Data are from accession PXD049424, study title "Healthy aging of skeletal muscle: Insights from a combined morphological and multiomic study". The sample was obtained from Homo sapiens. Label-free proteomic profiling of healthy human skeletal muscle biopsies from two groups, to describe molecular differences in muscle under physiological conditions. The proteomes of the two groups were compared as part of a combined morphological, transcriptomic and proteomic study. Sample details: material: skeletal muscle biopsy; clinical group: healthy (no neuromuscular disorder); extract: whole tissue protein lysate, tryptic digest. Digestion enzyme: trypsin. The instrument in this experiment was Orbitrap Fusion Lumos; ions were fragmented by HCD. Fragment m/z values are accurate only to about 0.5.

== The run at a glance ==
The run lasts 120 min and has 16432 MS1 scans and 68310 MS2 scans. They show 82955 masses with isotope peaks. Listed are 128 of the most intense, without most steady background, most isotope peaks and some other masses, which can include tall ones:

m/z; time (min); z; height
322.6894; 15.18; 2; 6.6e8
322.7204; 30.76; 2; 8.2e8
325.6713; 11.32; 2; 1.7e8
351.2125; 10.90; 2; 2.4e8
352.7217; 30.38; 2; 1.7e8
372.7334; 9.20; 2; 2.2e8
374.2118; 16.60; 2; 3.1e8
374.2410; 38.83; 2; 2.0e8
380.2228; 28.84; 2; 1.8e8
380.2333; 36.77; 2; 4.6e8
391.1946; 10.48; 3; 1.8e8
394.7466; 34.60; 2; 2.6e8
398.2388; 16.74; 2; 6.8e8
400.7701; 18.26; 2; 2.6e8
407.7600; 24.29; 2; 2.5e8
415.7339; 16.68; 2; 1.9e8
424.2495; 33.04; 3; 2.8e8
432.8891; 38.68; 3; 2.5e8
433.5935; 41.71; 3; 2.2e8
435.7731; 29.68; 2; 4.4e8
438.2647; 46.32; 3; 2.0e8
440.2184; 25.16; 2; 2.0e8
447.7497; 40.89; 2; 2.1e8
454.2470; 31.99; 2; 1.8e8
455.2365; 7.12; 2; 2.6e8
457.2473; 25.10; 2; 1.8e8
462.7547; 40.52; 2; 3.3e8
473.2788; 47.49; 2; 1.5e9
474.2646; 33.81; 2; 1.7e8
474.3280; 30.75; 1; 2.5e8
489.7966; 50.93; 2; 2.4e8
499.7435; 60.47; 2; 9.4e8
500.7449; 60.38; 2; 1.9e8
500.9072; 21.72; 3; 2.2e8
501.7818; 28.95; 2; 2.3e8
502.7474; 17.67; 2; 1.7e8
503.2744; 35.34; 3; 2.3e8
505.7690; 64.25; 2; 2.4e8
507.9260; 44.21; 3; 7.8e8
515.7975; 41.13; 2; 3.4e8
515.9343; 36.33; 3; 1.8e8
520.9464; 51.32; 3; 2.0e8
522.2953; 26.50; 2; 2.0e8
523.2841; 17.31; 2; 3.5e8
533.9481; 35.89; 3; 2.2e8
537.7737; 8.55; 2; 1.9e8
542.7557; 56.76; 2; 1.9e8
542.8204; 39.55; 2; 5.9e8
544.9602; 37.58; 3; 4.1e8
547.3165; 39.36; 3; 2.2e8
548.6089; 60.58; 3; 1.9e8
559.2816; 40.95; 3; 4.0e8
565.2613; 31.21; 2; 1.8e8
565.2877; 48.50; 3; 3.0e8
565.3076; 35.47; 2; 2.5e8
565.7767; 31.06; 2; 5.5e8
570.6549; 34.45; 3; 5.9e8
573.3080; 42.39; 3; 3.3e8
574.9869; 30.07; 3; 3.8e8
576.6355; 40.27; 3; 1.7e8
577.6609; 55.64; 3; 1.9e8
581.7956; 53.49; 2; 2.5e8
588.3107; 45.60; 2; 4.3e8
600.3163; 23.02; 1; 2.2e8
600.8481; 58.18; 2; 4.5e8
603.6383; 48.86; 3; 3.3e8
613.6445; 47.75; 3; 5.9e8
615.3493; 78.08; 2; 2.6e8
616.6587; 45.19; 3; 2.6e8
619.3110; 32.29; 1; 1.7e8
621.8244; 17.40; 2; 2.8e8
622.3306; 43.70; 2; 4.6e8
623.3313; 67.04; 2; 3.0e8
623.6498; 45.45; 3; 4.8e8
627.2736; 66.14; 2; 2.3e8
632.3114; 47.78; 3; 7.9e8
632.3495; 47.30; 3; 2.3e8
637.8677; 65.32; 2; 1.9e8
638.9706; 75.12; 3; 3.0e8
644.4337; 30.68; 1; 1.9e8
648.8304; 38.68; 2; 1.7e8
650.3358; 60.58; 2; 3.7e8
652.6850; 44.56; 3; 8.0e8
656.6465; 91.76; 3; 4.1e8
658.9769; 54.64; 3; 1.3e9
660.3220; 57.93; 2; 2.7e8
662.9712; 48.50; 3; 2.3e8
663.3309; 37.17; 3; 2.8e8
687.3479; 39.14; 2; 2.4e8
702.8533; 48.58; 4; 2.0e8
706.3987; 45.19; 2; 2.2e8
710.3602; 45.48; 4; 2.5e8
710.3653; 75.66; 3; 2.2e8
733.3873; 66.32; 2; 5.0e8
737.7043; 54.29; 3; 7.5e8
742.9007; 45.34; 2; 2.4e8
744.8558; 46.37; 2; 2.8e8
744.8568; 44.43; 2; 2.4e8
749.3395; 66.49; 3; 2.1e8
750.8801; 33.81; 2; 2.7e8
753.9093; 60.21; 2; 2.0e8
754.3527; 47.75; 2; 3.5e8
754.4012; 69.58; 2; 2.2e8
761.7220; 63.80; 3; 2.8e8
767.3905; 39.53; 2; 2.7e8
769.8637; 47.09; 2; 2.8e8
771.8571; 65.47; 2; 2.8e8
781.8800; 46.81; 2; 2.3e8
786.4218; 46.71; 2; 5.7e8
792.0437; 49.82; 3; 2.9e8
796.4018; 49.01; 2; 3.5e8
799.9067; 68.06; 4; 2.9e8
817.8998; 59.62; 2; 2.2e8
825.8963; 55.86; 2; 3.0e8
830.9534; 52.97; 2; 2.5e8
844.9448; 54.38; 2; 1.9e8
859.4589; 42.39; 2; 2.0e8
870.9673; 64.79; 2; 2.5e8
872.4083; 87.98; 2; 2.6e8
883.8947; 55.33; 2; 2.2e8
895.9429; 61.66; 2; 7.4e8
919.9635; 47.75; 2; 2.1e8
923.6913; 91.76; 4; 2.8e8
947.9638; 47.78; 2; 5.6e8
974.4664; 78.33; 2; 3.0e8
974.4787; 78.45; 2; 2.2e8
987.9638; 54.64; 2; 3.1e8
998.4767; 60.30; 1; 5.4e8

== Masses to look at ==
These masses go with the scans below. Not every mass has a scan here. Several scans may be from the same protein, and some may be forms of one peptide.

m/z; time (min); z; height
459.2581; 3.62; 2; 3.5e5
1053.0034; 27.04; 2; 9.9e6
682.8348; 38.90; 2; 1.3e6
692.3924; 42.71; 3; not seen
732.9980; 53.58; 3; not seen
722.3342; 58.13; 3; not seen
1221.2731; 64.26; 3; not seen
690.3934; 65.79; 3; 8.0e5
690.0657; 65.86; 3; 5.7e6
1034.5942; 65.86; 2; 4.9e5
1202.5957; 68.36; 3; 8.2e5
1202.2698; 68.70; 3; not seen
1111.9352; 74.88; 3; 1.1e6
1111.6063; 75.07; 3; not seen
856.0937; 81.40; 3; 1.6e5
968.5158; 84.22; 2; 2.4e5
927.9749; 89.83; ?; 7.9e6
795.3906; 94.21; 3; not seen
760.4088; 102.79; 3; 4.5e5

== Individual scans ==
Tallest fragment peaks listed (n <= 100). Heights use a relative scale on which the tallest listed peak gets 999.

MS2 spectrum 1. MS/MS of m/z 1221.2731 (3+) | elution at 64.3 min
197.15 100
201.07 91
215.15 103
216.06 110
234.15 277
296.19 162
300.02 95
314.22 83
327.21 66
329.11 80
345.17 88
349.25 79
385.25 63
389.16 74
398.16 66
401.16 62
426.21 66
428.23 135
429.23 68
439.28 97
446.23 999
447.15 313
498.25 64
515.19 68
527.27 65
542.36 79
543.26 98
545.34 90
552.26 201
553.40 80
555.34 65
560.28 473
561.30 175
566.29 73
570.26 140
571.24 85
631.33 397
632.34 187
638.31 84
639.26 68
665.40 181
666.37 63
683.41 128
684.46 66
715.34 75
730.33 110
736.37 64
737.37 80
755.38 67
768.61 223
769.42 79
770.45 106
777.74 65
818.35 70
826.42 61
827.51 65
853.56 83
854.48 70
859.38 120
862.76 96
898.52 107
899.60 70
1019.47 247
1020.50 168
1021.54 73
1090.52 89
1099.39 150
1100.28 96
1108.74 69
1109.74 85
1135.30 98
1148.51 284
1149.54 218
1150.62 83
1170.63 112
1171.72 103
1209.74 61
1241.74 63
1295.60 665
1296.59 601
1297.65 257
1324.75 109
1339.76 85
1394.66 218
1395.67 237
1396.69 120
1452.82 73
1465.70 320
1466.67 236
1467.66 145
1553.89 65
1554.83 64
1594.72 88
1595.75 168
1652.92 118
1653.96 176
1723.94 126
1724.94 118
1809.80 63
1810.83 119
Assignments:
ion	m/z
y10	1019.47
y11	1148.51
y12	1295.60
y13	1394.66
y14	1465.70
y15	1594.72
y17	1809.80
b2	215.15
b3	314.22
b4	385.25
b7	570.26
b8	683.41
b9	770.45
b10	898.52
b11^2	498.25
b12	1108.74
b13	1209.74
b14	1324.75
b15	1452.82
b16	1553.89
b17	1652.92
b18	1723.94
b18^2	862.76
b22^2	1099.39
y4-NH3	389.16
b2-H2O	197.15
b3-H2O	296.19
b7-H2O	552.26
b8-H2O	665.40
b18-H2O^2	853.56
a7	542.36
b7-H2O M+1	553.40
b8-H2O M+1	666.37
b8 M+1	684.46
b10 M+1	899.60
y10 M+1	1020.50
y11 M+1	1149.54
y12 M+1	1296.59
y13 M+1	1395.67
y14 M+1	1466.67
b16 M+1	1554.83
b18 M+1	1724.94
Candidate sequences:
1. LTVAGGAISKPLTDQTVAESQEAVFECEVANPDSKG (confidence 0.90)
Protein: Titin (TTN, Q8WZ42)

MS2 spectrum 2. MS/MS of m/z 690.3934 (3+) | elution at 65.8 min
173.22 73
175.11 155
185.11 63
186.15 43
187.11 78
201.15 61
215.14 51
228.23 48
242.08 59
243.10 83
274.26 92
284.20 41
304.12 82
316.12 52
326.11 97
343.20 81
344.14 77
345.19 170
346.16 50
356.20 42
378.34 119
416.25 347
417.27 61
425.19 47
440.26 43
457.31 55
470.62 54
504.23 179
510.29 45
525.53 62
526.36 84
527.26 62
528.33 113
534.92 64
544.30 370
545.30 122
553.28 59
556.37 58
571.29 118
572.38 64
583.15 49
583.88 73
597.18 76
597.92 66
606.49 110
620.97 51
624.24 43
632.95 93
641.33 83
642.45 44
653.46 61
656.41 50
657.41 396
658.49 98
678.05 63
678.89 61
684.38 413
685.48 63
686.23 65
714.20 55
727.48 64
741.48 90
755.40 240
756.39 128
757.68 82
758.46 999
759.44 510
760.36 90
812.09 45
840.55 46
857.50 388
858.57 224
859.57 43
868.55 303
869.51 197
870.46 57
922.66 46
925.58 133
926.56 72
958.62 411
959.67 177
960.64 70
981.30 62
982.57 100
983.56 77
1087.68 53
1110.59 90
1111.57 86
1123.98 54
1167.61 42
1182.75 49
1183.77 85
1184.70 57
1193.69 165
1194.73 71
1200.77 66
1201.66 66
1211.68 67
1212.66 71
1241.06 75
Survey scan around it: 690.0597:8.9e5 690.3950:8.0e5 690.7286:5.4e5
Assignments:
ion	m/z
y1	175.11
y2	274.26
y3	345.19
y4	416.25
y5	544.30
y6	657.41
y7	758.46
y8	857.50
y9	958.62
y10	1087.68
y12	1201.66
b2	228.23
b3	343.20
b5	571.29
b6	684.38
b7	755.40
b7^2	378.34
b8	868.55
b9	925.58
b10	982.57
b11^2	556.37
b12	1212.66
y5-H2O	526.36
b3-NH3	326.11
b4-H2O	440.26
b5-H2O	553.28
y4 M+1	417.27
y5 M+1	545.30
y6 M+1	658.49
b6 M+1	685.48
b7 M+1	756.39
y7 M+1	759.44
y8 M+1	858.57
b8 M+1	869.51
b9 M+1	926.56
y9 M+1	959.67
b10 M+1	983.56
Candidate sequences:
1. KVDDLIALGGQ(+0.98)TVTLQAAVR (confidence 0.50)
2. KVDDLIALGGQTVTLQAAVR as its M+1 isotope (confidence 0.25)
3. KVDDLIALGGQTVTLQ(+0.98)AAVR (confidence 0.15)
Protein: Titin (TTN, Q8WZ42)

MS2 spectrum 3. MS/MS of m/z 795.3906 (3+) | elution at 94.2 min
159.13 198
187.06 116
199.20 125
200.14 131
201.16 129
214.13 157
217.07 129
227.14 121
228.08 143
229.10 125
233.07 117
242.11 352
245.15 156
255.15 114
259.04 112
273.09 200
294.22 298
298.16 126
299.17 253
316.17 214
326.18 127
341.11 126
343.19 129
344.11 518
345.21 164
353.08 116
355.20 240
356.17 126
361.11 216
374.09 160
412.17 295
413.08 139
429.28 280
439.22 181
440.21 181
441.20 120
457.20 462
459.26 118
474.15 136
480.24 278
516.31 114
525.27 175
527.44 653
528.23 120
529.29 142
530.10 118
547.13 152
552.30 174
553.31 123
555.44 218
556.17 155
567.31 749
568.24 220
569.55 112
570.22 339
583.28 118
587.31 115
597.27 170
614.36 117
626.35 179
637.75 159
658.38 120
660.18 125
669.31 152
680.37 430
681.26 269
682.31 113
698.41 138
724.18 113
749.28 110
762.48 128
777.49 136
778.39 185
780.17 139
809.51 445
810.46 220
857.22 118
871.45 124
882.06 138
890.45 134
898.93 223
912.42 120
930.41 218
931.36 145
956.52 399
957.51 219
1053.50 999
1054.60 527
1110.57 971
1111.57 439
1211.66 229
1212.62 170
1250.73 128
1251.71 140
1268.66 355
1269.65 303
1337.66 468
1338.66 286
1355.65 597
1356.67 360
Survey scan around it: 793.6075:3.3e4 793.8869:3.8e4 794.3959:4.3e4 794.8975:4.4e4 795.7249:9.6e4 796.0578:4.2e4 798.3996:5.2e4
Assignments:
ion	m/z
y2	294.22
y3	480.24
y4	567.31
y5	680.37
y6	809.51
y7	956.52
y8	1053.50
y8^2	527.44
y9	1110.57
y10	1211.66
y11	1268.66
y12	1355.65
b3	273.09
b4	344.11
b5	457.20
b6	570.22
b7	698.41
b9	930.41
b12^2	587.31
b13^2	637.75
b3-H2O	255.15
b4-H2O	326.18
b5-H2O	439.22
b5-NH3	440.21
b6-H2O	552.30
b9-H2O	912.42
a3	245.15
a4	316.17
a5	429.28
immonium W	159.13
y4 M+1	568.24
y6 M+1	810.46
b9 M+1	931.36
y7 M+1	957.51
y8 M+1	1054.60
y9 M+1	1111.57
y10 M+1	1212.62
y11 M+1	1269.65
y12 M+1	1356.67
Candidate sequences:
1. GTNALLQCEVSGTGPFEISWFK (confidence 0.90)
Protein: Titin (TTN, Q8WZ42)

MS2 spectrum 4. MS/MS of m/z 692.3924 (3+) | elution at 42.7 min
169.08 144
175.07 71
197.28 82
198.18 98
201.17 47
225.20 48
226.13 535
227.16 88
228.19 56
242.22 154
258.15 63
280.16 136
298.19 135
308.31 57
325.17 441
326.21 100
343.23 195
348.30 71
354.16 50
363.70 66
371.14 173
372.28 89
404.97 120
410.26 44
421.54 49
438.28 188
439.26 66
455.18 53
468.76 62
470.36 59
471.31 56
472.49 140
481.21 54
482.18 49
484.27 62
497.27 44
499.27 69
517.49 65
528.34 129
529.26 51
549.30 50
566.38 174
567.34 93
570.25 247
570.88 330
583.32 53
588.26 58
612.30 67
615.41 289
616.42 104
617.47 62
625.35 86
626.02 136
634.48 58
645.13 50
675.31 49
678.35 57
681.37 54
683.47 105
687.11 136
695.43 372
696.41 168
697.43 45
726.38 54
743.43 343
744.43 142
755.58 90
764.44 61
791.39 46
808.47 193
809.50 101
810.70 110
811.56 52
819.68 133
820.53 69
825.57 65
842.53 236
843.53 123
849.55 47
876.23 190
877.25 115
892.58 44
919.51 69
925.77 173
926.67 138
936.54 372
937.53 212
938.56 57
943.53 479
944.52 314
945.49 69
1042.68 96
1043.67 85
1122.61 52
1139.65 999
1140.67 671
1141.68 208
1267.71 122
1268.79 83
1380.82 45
Assignments:
ion	m/z
y1	175.07
y3	343.23
y5	528.34
y6	615.41
y7	743.43
y8	842.53
y9	943.53
y9^2	472.49
y10	1042.68
y11	1139.65
y11^2	570.25
y12	1267.71
y12^2	634.48
y13	1380.82
y14^2	755.58
y15^2	819.68
y16^2	876.23
y17^2	925.77
b2	226.13
b3	325.17
b4	438.28
b5	566.38
b6	695.43
b7	808.47
b8	936.54
b9^2	517.49
y7-NH3	726.38
y11-NH3	1122.61
y12-H2O^2	625.35
y15-H2O^2	810.70
b5-NH3	549.30
b6-NH3	678.35
b8-NH3	919.51
a2	198.18
a4	410.26
b4 M+1	439.26
y5 M+1	529.26
y6 M+1	616.42
b6 M+1	696.41
y7 M+1	744.43
b7 M+1	809.50
y8 M+1	843.53
b8 M+1	937.53
y9 M+1	944.52
y11 M+1	1140.67
y12 M+1	1268.79
Candidate sequences:
1. PQVLQELQPVTVQSGKPAR (confidence 0.99)
Protein: Titin (TTN, Q8WZ42)

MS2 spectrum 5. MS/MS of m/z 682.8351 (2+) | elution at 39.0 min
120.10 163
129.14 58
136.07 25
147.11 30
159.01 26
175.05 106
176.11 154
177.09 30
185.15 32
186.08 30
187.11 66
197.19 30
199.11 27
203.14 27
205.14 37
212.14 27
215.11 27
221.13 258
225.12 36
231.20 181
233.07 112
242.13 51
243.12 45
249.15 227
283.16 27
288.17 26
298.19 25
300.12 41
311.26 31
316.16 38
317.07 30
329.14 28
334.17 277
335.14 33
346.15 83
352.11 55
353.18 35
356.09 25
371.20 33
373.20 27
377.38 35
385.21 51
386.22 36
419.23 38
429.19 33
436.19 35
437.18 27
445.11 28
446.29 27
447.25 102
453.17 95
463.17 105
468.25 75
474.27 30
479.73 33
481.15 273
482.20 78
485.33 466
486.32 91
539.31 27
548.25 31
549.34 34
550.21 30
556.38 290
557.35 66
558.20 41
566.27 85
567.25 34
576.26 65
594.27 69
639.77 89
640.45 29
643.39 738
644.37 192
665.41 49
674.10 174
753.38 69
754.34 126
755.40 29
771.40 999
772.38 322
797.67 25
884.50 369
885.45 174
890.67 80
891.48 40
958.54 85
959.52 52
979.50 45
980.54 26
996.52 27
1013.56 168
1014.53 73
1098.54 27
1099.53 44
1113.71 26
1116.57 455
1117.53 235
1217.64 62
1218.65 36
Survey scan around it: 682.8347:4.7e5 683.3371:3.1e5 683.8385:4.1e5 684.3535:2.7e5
Assignments:
ion	m/z
y1	175.05
y4	485.33
y5	556.38
y6	643.39
y7	771.40
y8	884.50
y9	1013.56
y10	1116.57
y11	1217.64
b2	249.15
b3	352.11
b4	481.15
b5	594.27
y3-NH3	371.20
y4-NH3	468.25
y5-NH3	539.31
y7-H2O	753.38
y7-NH3	754.34
y9-NH3	996.52
y10-H2O	1098.54
y10-NH3	1099.53
b2-H2O	231.20
b3-H2O	334.17
b4-H2O	463.17
b5-H2O	576.26
a2	221.13
a4	453.17
a5	566.27
precursor-H2O^2	674.10
b4 M+1	482.20
y4 M+1	486.32
y5 M+1	557.35
y6 M+1	644.37
y7-NH3 M+1	755.40
y7 M+1	772.38
y8 M+1	885.45
y9 M+1	1014.53
y10 M+1	1117.53
y11 M+1	1218.65
Candidate sequences:
1. FTCEIQSAPNVR (confidence 0.90)
Protein: Titin (TTN, Q8WZ42)

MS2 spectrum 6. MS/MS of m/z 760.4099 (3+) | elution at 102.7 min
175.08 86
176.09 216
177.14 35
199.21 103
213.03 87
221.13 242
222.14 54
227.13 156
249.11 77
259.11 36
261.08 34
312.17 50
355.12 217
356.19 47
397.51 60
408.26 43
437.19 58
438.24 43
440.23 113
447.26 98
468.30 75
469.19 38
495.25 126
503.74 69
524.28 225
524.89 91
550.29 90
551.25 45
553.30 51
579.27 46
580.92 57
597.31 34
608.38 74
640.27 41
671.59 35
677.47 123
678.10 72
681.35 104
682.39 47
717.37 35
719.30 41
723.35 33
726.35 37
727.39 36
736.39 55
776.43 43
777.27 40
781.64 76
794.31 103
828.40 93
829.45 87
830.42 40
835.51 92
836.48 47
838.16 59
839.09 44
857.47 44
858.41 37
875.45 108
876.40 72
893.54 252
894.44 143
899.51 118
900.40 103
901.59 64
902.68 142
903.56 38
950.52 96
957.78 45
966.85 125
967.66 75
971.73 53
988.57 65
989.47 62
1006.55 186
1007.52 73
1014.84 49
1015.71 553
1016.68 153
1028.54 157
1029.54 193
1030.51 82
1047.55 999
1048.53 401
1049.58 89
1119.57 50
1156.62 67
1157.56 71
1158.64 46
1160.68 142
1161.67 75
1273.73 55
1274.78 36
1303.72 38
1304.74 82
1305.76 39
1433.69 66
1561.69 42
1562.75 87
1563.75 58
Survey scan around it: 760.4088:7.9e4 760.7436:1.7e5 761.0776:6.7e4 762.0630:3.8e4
Assignments:
ion	m/z
y3	261.08
y4	408.26
y5	495.25
y6	608.38
y7	736.39
y8	835.51
y9	950.52
y10	1047.55
y10^2	524.28
y11	1160.68
y11^2	580.92
y12	1273.73
y16^2	828.40
y19^2	957.78
b4^2	227.13
b7	723.35
b8	794.31
b9^2	447.26
b10	1006.55
b11	1119.57
b5-NH3	550.29
b8-H2O	776.43
b9-H2O	875.45
b10-H2O	988.57
y10-H2O or b20-H2O^2	1029.54
b10 M+1	1007.52
y10 M+1	1048.53
y11 M+1	1161.67
y12 M+1	1274.78
Candidate sequences:
1. MSFSNGVAVLIIPDVQISFGGK (confidence 0.99)
Protein: Titin (TTN, Q8WZ42)

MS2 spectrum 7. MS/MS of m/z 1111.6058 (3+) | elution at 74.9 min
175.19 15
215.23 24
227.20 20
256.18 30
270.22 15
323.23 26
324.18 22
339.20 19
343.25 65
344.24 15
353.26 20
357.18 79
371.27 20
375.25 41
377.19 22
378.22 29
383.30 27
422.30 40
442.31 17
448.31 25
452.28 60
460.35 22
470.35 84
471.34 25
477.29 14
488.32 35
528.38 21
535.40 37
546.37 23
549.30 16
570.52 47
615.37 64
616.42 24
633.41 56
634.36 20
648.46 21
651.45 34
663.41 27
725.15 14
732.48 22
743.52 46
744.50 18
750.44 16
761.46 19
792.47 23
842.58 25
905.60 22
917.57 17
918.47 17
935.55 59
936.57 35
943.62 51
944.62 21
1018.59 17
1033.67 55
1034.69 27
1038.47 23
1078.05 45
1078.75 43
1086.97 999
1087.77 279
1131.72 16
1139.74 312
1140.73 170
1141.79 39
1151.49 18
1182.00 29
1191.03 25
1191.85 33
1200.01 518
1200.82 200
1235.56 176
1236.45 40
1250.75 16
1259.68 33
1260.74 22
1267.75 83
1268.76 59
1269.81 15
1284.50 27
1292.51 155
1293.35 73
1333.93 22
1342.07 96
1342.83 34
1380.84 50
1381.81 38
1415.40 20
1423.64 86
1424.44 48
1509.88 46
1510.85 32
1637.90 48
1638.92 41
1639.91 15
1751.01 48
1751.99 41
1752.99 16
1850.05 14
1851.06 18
Relative to scan 4, the neutral mass is about 1257.64 Da heavier. Shared peaks include that scan's y6, y7, y8, y9, y11, y11^2, y12 and y13.
Assignments:
ion	m/z
y3	343.25
y5	528.38
y6	615.37
y7	743.52
y8	842.58
y9	943.62
y11	1139.74
y11^2	570.52
y12	1267.75
y13	1380.84
y14	1509.88
y15	1637.90
y16	1751.01
y17	1850.05
y20^2	1086.97
y22^2	1200.01
y23^2	1235.56
y24^2	1292.51
y25^2	1342.07
y26^2	1423.64
b4	375.25
b5	488.32
b6	651.45
b7	750.44
b9	935.55
b19^2	1033.67
b3-H2O	256.18
b4-H2O	357.18
b5-H2O	470.35
b6-H2O	633.41
b7-H2O	732.48
a5	460.35
y6 M+1	616.42
b6-H2O M+1	634.36
y7 M+1	744.50
b9 M+1	936.57
y9 M+1	944.62
y11 M+1	1140.73
y12 M+1	1268.76
y13 M+1	1381.81
y14 M+1	1510.85
y15 M+1	1638.92
y16 M+1	1751.99
y17 M+1	1851.06
Candidate sequences:
1. SSVTLYVNAPEPPQVLQELQPVTVQSGKPAR (confidence 0.90)
Protein: Titin (TTN, Q8WZ42)

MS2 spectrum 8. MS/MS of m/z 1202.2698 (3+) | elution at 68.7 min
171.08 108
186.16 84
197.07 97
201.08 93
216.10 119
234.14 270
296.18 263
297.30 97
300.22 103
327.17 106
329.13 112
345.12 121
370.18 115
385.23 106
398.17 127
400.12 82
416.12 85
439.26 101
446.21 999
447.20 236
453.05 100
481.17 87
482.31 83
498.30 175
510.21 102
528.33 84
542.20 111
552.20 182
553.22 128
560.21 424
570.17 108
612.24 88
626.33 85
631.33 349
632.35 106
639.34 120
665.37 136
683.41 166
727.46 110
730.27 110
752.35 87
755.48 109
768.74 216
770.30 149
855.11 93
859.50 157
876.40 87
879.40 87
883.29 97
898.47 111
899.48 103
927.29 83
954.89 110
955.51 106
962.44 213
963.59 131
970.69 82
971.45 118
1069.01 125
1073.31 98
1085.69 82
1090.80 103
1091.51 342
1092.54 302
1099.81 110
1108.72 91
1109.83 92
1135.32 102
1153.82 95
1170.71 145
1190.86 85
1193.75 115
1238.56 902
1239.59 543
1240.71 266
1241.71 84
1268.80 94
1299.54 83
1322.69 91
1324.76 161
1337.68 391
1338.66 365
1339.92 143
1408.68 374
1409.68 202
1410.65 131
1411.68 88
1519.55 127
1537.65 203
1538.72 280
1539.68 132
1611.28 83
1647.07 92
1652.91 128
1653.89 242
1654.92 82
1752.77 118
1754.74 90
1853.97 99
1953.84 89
Relative to scan 1, this peptide measures about 57.01 Da lighter. Shared peaks include that scan's b4, b8, b10, b11^2, b12, b14 and b17. Moved by the same mass: that scan's y10 to 962.44 (y9 here), y11 to 1091.51 (y10 here), y12 to 1238.56 (y11 here), y13 to 1337.68 (y12 here), y14 to 1408.68 (y13 here).
Assignments:
ion	m/z
y2	234.14
y4	446.21
y5	560.21
y6	631.33
y7	730.27
y8	859.50
y9	962.44
y10	1091.51
y11	1238.56
y12	1337.68
y13	1408.68
y14	1537.65
y16	1752.77
b4	385.23
b8	683.41
b10	898.47
b11^2	498.30
b12	1108.72
b14	1324.76
b17	1652.91
b19^2	927.29
b20^2	970.69
b3-H2O	296.18
b8-H2O	665.37
y4 M+1	447.20
y6 M+1	632.35
y9 M+1	963.59
y11 M+1	1239.59
y12 M+1	1338.66
y13 M+1	1409.68
Candidate sequences:
1. LTVAGGAISKPLTDQTVAESQEAVFECEVANPDSK (confidence 0.90)
Protein: Titin (TTN, Q8WZ42)

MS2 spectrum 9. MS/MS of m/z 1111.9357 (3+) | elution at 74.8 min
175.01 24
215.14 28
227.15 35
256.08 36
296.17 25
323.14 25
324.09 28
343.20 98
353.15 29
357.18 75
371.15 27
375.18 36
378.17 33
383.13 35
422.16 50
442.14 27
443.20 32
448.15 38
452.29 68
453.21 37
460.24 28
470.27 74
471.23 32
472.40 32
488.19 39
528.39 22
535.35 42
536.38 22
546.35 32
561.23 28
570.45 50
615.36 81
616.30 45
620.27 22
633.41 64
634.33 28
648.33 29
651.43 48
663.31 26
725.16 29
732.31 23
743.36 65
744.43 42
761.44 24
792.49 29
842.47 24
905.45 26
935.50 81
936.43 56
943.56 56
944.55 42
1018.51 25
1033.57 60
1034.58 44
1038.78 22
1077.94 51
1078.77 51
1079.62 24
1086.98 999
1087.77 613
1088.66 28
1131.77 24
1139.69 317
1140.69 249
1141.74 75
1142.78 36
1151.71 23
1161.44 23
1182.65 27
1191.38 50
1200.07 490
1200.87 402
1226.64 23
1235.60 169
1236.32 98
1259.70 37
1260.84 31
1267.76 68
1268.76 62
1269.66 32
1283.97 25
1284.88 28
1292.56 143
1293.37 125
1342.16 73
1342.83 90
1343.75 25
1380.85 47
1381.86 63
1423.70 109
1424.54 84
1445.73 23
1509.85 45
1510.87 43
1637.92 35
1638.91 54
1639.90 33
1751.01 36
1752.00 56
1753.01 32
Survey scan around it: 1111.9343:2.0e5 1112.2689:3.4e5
Assignments:
ion	m/z
y3	343.20
y5	528.39
y6	615.36
y7	743.36
y8	842.47
y9	943.56
y11	1139.69
y13	1381.86
y15	1638.91
y16	1752.00
y19^2	1038.78
y20^2	1086.98
y21^2	1151.71
y22^2	1200.07
y23^2	1235.60
y24^2	1292.56
b4	375.18
b5	488.19
b6	651.43
b9	935.50
b19^2	1033.57
b4-H2O	357.18
b5-H2O	470.27
b6-H2O	633.41
y26^2 or b27-H2O^2	1423.70
b6-H2O M+1	634.33
b9 M+1	936.43
y9 M+1	944.55
y11 M+1	1140.69
y15 M+1	1639.90
y16 M+1	1753.01
Candidate sequences:
1. SSVTLYVNAPEPPQVLQELQ(+0.98)PVTVQSGKPAR (confidence 0.30)
2. SSVTLYVNAPEPPQ(+0.98)VLQELQPVTVQSGKPAR (confidence 0.30)
3. SSVTLYVNAPEPPQVLQ(+0.98)ELQPVTVQSGKPAR (confidence 0.20)
The doubt is over which residue is modified.
Protein: Titin (TTN, Q8WZ42), if the peptide is right

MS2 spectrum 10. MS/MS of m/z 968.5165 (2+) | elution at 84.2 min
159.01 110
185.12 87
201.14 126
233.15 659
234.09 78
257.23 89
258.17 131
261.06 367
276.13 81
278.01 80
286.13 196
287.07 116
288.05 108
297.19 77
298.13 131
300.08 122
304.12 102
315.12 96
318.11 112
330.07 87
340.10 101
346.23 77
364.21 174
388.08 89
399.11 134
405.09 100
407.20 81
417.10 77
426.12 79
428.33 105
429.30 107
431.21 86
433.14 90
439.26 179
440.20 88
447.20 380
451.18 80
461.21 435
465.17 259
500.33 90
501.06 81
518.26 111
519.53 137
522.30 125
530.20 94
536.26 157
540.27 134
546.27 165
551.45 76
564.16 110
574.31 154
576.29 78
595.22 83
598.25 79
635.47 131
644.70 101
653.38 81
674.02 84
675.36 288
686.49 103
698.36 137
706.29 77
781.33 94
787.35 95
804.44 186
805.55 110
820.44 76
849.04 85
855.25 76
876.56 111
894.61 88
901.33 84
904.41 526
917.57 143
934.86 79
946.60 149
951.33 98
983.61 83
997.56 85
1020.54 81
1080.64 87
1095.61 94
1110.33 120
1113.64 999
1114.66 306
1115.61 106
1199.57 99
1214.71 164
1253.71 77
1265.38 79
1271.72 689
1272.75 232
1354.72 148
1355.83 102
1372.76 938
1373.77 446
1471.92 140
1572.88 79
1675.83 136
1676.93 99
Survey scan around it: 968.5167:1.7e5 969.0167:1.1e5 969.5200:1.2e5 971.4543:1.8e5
Assignments:
ion	m/z
y3	461.21
y4	574.31
y5	675.36
y6	804.44
y7	917.57
y9	1113.64
y10	1214.71
y11	1271.72
y12	1372.76
y13	1471.92
y14	1572.88
y15	1675.83
b2	261.06
b3	364.21
b4	465.17
b5	564.16
y2-H2O	257.23
y2-NH3	258.17
y9-H2O	1095.61
y11-H2O	1253.71
y12-H2O	1354.72
b3-H2O	346.23
b4-H2O	447.20
b5-H2O	546.27
a2	233.15
a5	536.26
immonium W	159.01
y6 M+1	805.55
y9 M+1	1114.66
y11 M+1	1272.75
y12-H2O M+1	1355.83
y12 M+1	1373.77
y15 M+1	1676.93
Candidate sequences:
1. FICTVTGTPVIETIWQK (confidence 0.90)
Protein: Titin (TTN, Q8WZ42)

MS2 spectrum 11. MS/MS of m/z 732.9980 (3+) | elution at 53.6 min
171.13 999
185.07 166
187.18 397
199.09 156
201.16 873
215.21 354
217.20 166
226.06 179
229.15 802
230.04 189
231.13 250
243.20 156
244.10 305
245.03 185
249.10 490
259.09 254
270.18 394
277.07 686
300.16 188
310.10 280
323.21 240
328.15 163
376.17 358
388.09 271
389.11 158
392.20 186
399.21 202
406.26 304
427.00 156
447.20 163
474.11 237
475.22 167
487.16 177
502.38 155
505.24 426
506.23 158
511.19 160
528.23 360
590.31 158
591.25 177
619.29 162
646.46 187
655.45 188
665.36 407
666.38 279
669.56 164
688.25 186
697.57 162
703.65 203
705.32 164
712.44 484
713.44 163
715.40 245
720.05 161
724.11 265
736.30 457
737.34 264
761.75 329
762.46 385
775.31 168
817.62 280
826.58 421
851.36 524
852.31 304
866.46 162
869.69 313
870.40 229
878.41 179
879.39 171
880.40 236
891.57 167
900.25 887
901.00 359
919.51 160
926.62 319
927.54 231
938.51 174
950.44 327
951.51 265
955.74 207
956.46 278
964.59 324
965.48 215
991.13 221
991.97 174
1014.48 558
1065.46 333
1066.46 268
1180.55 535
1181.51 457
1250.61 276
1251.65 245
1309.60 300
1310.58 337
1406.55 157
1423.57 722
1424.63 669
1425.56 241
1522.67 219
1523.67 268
Assignments:
ion	m/z
y2	310.10
y3	528.23
y4	665.36
y5	736.30
y6	851.36
y7	950.44
y8	1065.46
y9	1180.55
y10	1309.60
y10^2	655.45
y11	1423.57
y11^2	712.44
y12	1522.67
y12^2	761.75
y13^2	826.58
y14^2	900.25
y15^2	964.59
b2	171.13
b3	270.18
b4	399.21
y3-NH3	511.19
y10-H2O^2	646.46
y11-NH3	1406.55
b8-H2O	870.40
y5 M+1	737.34
y6 M+1	852.31
y8 M+1	1066.46
y9 M+1	1181.51
y11 M+1	1424.63
Candidate sequences:
1. AVVEFEVNEDDVDAHW(+31.99)YK (confidence 0.90)
Protein: Titin (TTN, Q8WZ42)

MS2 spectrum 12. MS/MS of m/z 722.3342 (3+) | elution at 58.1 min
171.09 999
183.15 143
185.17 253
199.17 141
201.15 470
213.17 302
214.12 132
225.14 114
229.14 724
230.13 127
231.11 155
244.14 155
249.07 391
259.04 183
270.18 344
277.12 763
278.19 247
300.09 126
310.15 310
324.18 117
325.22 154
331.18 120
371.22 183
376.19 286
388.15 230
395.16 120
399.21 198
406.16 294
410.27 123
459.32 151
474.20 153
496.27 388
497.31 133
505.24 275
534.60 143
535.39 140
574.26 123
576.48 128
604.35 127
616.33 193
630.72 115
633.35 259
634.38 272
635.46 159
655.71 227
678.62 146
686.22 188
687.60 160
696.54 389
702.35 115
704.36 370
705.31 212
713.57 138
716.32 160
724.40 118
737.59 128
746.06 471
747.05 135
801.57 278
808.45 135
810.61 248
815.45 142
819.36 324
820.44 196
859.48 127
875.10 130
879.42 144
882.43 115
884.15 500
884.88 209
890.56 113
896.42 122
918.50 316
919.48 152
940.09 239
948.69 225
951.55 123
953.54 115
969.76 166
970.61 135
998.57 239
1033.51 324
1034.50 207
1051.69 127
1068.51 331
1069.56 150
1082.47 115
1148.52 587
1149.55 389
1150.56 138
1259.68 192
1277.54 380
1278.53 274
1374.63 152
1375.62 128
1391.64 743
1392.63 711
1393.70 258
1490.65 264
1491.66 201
Compared with scan 11, the neutral mass is about 31.99 Da lighter. Recurring here: that scan's b2, b3, b4 and y2. Shifted by that mass: scan 11's y3 to 496.27, y4 to 633.35, y5 to 704.36, y6 to 819.36, y7 to 918.50.
Assignments:
ion	m/z
y2	310.15
y3	496.27
y4	633.35
y5	704.36
y6	819.36
y6^2	410.27
y7	918.50
y8	1033.51
y9	1148.52
y10	1277.54
y11	1391.64
y11^2	696.54
y12	1490.65
y12^2	746.06
y13^2	810.61
y14^2	884.15
y15^2	948.69
b2	171.09
b3	270.18
b4	399.21
y4-NH3	616.33
a4	371.22
y3 M+1	497.31
y5 M+1	705.31
y6 M+1	820.44
y7 M+1	919.48
y8 M+1	1034.50
y9 M+1	1149.55
y10 M+1	1278.53
y11 M+1	1392.63
y12 M+1	1491.66
Candidate sequences:
1. AVVEFEVNEDDVDAHWYK (confidence 0.99)
Protein: Titin (TTN, Q8WZ42)

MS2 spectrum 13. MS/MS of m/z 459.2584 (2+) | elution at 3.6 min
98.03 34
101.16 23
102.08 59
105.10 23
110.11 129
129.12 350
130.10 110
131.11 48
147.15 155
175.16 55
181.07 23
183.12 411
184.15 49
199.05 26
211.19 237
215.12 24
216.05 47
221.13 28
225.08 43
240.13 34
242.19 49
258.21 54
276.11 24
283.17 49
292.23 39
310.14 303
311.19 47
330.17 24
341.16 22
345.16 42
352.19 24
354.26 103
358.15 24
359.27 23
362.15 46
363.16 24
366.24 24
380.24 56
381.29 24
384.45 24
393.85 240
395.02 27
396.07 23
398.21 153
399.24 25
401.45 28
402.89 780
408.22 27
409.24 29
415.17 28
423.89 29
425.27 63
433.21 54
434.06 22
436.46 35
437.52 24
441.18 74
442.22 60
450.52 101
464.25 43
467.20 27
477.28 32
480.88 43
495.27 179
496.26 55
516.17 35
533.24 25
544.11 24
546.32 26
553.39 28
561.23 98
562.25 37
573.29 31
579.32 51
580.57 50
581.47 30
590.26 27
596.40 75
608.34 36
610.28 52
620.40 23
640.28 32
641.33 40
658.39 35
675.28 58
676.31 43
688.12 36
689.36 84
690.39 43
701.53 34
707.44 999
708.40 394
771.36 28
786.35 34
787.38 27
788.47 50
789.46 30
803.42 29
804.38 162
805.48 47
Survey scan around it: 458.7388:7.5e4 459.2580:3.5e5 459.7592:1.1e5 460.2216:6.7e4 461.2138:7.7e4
Assignments:
ion	m/z
y1	147.15
y2	310.14
y3	425.27
y4	553.39
y6	707.44
y6^2	354.26
y7	804.38
y7^2	402.89
b2	211.19
b6	608.34
b7	771.36
y1-H2O	129.12
y2-H2O	292.23
y3-NH3	408.22
y6-H2O	689.36
y7-H2O^2	393.85
a2	183.12
precursor-H2O^2	450.52
y6 M+1	708.40
y7 M+1	805.48
Candidate sequences:
1. LPPGKDYK (confidence 0.99)
Protein: Titin (TTN, Q8WZ42)

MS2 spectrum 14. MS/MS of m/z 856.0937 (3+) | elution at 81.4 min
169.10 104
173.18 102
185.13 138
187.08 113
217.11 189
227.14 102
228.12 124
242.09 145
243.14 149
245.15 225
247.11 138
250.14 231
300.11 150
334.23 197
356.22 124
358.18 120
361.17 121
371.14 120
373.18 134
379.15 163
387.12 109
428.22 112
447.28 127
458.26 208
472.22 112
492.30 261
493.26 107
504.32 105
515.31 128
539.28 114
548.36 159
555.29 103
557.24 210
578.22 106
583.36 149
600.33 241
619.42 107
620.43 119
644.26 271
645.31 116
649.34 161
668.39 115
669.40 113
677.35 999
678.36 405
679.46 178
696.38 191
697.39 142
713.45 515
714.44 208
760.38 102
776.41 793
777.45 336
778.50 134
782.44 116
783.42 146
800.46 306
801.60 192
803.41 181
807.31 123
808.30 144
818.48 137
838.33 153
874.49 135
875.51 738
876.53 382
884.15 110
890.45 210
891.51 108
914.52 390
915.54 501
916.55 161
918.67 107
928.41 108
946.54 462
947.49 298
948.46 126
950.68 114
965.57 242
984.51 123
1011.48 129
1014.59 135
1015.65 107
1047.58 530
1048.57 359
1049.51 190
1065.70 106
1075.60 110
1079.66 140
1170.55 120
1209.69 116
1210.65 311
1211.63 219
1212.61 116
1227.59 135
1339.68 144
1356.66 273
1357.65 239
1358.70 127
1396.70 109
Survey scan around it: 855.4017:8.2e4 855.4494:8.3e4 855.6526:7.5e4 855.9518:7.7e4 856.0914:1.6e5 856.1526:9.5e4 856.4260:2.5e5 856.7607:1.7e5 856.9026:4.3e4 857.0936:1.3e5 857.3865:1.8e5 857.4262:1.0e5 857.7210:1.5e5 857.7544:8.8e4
Assignments:
ion	m/z
y2	250.14
y3	379.15
y4	492.30
y5	620.43
y6	677.35
y7	776.41
y8	875.51
y9	946.54
y10	1047.58
y11	1210.65
y12	1339.68
y13	1396.70
y17^2	884.15
b2	245.15
b3	358.18
b5	600.33
b6	713.45
b7	800.46
b9	984.51
b11	1170.55
b12	1227.59
b13	1356.66
b14^2	760.38
y3-H2O	361.17
b2-H2O	227.14
b5-NH3	583.36
b6-NH3	696.38
b7-H2O	782.44
a2	217.11
a4	458.26
y4 M+1	493.26
y6 M+1	678.36
b6 M+1	714.44
y7 M+1	777.45
b7 M+1	801.60
y8 M+1	876.53
y9 M+1	947.49
y10 M+1	1048.57
y11 M+1	1211.63
b13 M+1	1357.65
Candidate sequences:
1. LMLQNISPSDAGEYTAVVGQLECK (confidence 0.90)
Protein: Titin (TTN, Q8WZ42)

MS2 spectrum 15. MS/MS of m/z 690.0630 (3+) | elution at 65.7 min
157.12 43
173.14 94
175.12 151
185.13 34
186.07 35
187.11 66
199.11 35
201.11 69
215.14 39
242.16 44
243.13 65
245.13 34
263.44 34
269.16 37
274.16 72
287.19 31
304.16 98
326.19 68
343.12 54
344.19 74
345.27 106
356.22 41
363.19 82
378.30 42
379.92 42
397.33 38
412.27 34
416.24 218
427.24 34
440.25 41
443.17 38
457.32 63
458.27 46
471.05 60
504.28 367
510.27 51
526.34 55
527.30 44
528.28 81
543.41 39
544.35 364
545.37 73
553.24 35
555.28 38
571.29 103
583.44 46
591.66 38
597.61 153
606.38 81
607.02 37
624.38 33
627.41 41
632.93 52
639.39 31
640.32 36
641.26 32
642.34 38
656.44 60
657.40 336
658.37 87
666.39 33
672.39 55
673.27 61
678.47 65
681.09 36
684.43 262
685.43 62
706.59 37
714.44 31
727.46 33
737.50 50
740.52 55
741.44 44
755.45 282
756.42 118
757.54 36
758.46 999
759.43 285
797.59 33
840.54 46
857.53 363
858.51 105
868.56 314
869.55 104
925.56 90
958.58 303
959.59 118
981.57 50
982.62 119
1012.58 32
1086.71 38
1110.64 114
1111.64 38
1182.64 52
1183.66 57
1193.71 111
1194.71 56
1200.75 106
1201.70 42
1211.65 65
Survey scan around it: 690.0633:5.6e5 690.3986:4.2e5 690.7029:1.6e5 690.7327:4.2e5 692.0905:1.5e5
Assignments:
ion	m/z
y1	175.12
y2	274.16
y3	345.27
y3^2	173.14
y4	416.24
y5	544.35
y6	657.40
y7	758.46
y8	857.53
y9	958.58
y10	1086.71
y12	1200.75
b5	571.29
b6	684.43
b7	755.45
b8	868.56
b9	925.56
b10	982.62
b11	1110.64
b12	1211.65
b12^2	606.38
y1-H2O	157.12
y5-H2O	526.34
y6-H2O	639.39
b3-NH3	326.19
b4-H2O	440.25
b6-H2O	666.39
b12-H2O	1193.71
b12-H2O^2	597.61
y5 M+1	545.37
y6 M+1	658.37
b6 M+1	685.43
b7 M+1	756.42
y7 M+1	759.43
y8 M+1	858.51
b8 M+1	869.55
y9 M+1	959.59
b11 M+1	1111.64
y12 M+1	1201.70
Candidate sequences:
1. KVDDLIALGGQTVTLQAAVR (confidence 0.99)
Protein: Titin (TTN, Q8WZ42)

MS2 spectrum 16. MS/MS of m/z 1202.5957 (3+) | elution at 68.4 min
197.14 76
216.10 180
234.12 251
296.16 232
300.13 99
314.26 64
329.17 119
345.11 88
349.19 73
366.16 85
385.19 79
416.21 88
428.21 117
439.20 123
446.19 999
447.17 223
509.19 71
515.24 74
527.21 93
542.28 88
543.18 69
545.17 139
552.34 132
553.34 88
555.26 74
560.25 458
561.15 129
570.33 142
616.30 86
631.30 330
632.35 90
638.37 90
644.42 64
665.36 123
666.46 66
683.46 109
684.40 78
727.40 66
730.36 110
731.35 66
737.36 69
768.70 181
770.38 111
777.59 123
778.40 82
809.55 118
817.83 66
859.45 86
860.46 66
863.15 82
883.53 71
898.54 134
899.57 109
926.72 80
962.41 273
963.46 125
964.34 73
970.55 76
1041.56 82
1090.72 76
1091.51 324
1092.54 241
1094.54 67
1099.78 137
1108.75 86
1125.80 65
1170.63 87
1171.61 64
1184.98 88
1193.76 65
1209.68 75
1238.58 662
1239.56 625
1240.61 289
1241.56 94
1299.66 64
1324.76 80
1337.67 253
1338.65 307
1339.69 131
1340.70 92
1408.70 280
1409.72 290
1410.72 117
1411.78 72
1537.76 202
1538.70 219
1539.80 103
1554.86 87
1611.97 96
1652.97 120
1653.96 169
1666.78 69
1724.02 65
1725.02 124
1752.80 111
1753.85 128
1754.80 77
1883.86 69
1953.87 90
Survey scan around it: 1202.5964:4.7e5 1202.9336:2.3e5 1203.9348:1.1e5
Assignments:
ion	m/z
y2	234.12
y3	349.19
y4	446.19
y5	560.25
y6	631.30
y7	730.36
y8	859.45
y9	962.41
y10	1091.51
y11	1238.58
y12	1337.67
y13	1408.70
y14	1537.76
y16	1752.80
b3	314.26
b4	385.19
b7	570.33
b8	683.46
b9	770.38
b10	898.54
b12	1108.75
b13	1209.68
b14	1324.76
b15^2	727.40
b16^2	777.59
b17	1652.97
b18	1724.02
b20^2	970.55
y2-H2O	216.10
y4-H2O	428.21
y5-H2O	542.28
b2-H2O	197.14
b3-H2O	296.16
b7-H2O	552.34
b8-H2O	665.36
b23-H2O^2	1125.80
y4 M+1	447.17
y5 M+1	561.15
y6 M+1	632.35
b8-H2O M+1	666.46
y7 M+1	731.35
y9 M+1	963.46
y10 M+1	1092.54
y11 M+1	1239.56
y14 M+1	1538.70
y16 M+1	1753.85
Candidate sequences:
1. LTVAGGAISKPLTDQTVAESQEAVFECEVANPDSK as its M+1 isotope (confidence 0.75)
2. LTVAGGAISKPLTDQTVAESQ[+0.9840]EAVFECEVANPDSK (confidence 0.10)
3. LTVAGGAISKPLTDQ[+0.9840]TVAESQEAVFECEVANPDSK (confidence 0.05)
Protein: Titin (TTN, Q8WZ42)

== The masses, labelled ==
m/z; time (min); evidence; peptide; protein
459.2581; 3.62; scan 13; LPPGKDYK; TTN
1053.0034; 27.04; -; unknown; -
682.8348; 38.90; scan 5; FTCEIQSAPNVR; TTN
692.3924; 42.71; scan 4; PQVLQELQPVTVQSGKPAR; TTN
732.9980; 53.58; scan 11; AVVEFEVNEDDVDAHW(+31.99)YK; TTN
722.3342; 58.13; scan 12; AVVEFEVNEDDVDAHWYK; TTN
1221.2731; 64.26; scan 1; LTVAGGAISKPLTDQTVAESQEAVFECEVANPDSKG; TTN
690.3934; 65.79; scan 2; KVDDLIALGGQ(+0.98)TVTLQAAVR (modification uncertain); TTN
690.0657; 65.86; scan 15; KVDDLIALGGQTVTLQAAVR; TTN
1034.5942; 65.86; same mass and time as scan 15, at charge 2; KVDDLIALGGQTVTLQAAVR; TTN
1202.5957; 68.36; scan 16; LTVAGGAISKPLTDQTVAESQEAVFECEVANPDSK as its M+1 isotope (modification uncertain); TTN
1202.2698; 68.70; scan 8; LTVAGGAISKPLTDQTVAESQEAVFECEVANPDSK; TTN
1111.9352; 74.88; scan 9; SSVTLYVNAPEPPQVLQELQ(+0.98)PVTVQSGKPAR (only a guess); TTN, if the peptide is right
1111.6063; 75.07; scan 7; SSVTLYVNAPEPPQVLQELQPVTVQSGKPAR; TTN
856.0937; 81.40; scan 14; LMLQNISPSDAGEYTAVVGQLECK; TTN
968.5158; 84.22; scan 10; FICTVTGTPVIETIWQK; TTN
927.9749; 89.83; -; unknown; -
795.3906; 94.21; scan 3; GTNALLQCEVSGTGPFEISWFK; TTN
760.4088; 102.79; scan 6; MSFSNGVAVLIIPDVQISFGGK; TTN

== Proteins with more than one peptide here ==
- Scans 1, 2, 3, 4, 5, 6, 7, 8, 10, 11, 12, 13, 14, 15 and 16: 12 peptides of Titin (TTN, Q8WZ42). These scans cover residues 2615-2650, 2851-2874, 3164-3181, 3227-3257, 4402-4413, 4497-4513, 4611-4618, 4772-4793, 4856-4875 and 4899-4920 of its 34350 residues. Scan 9 may belong here too.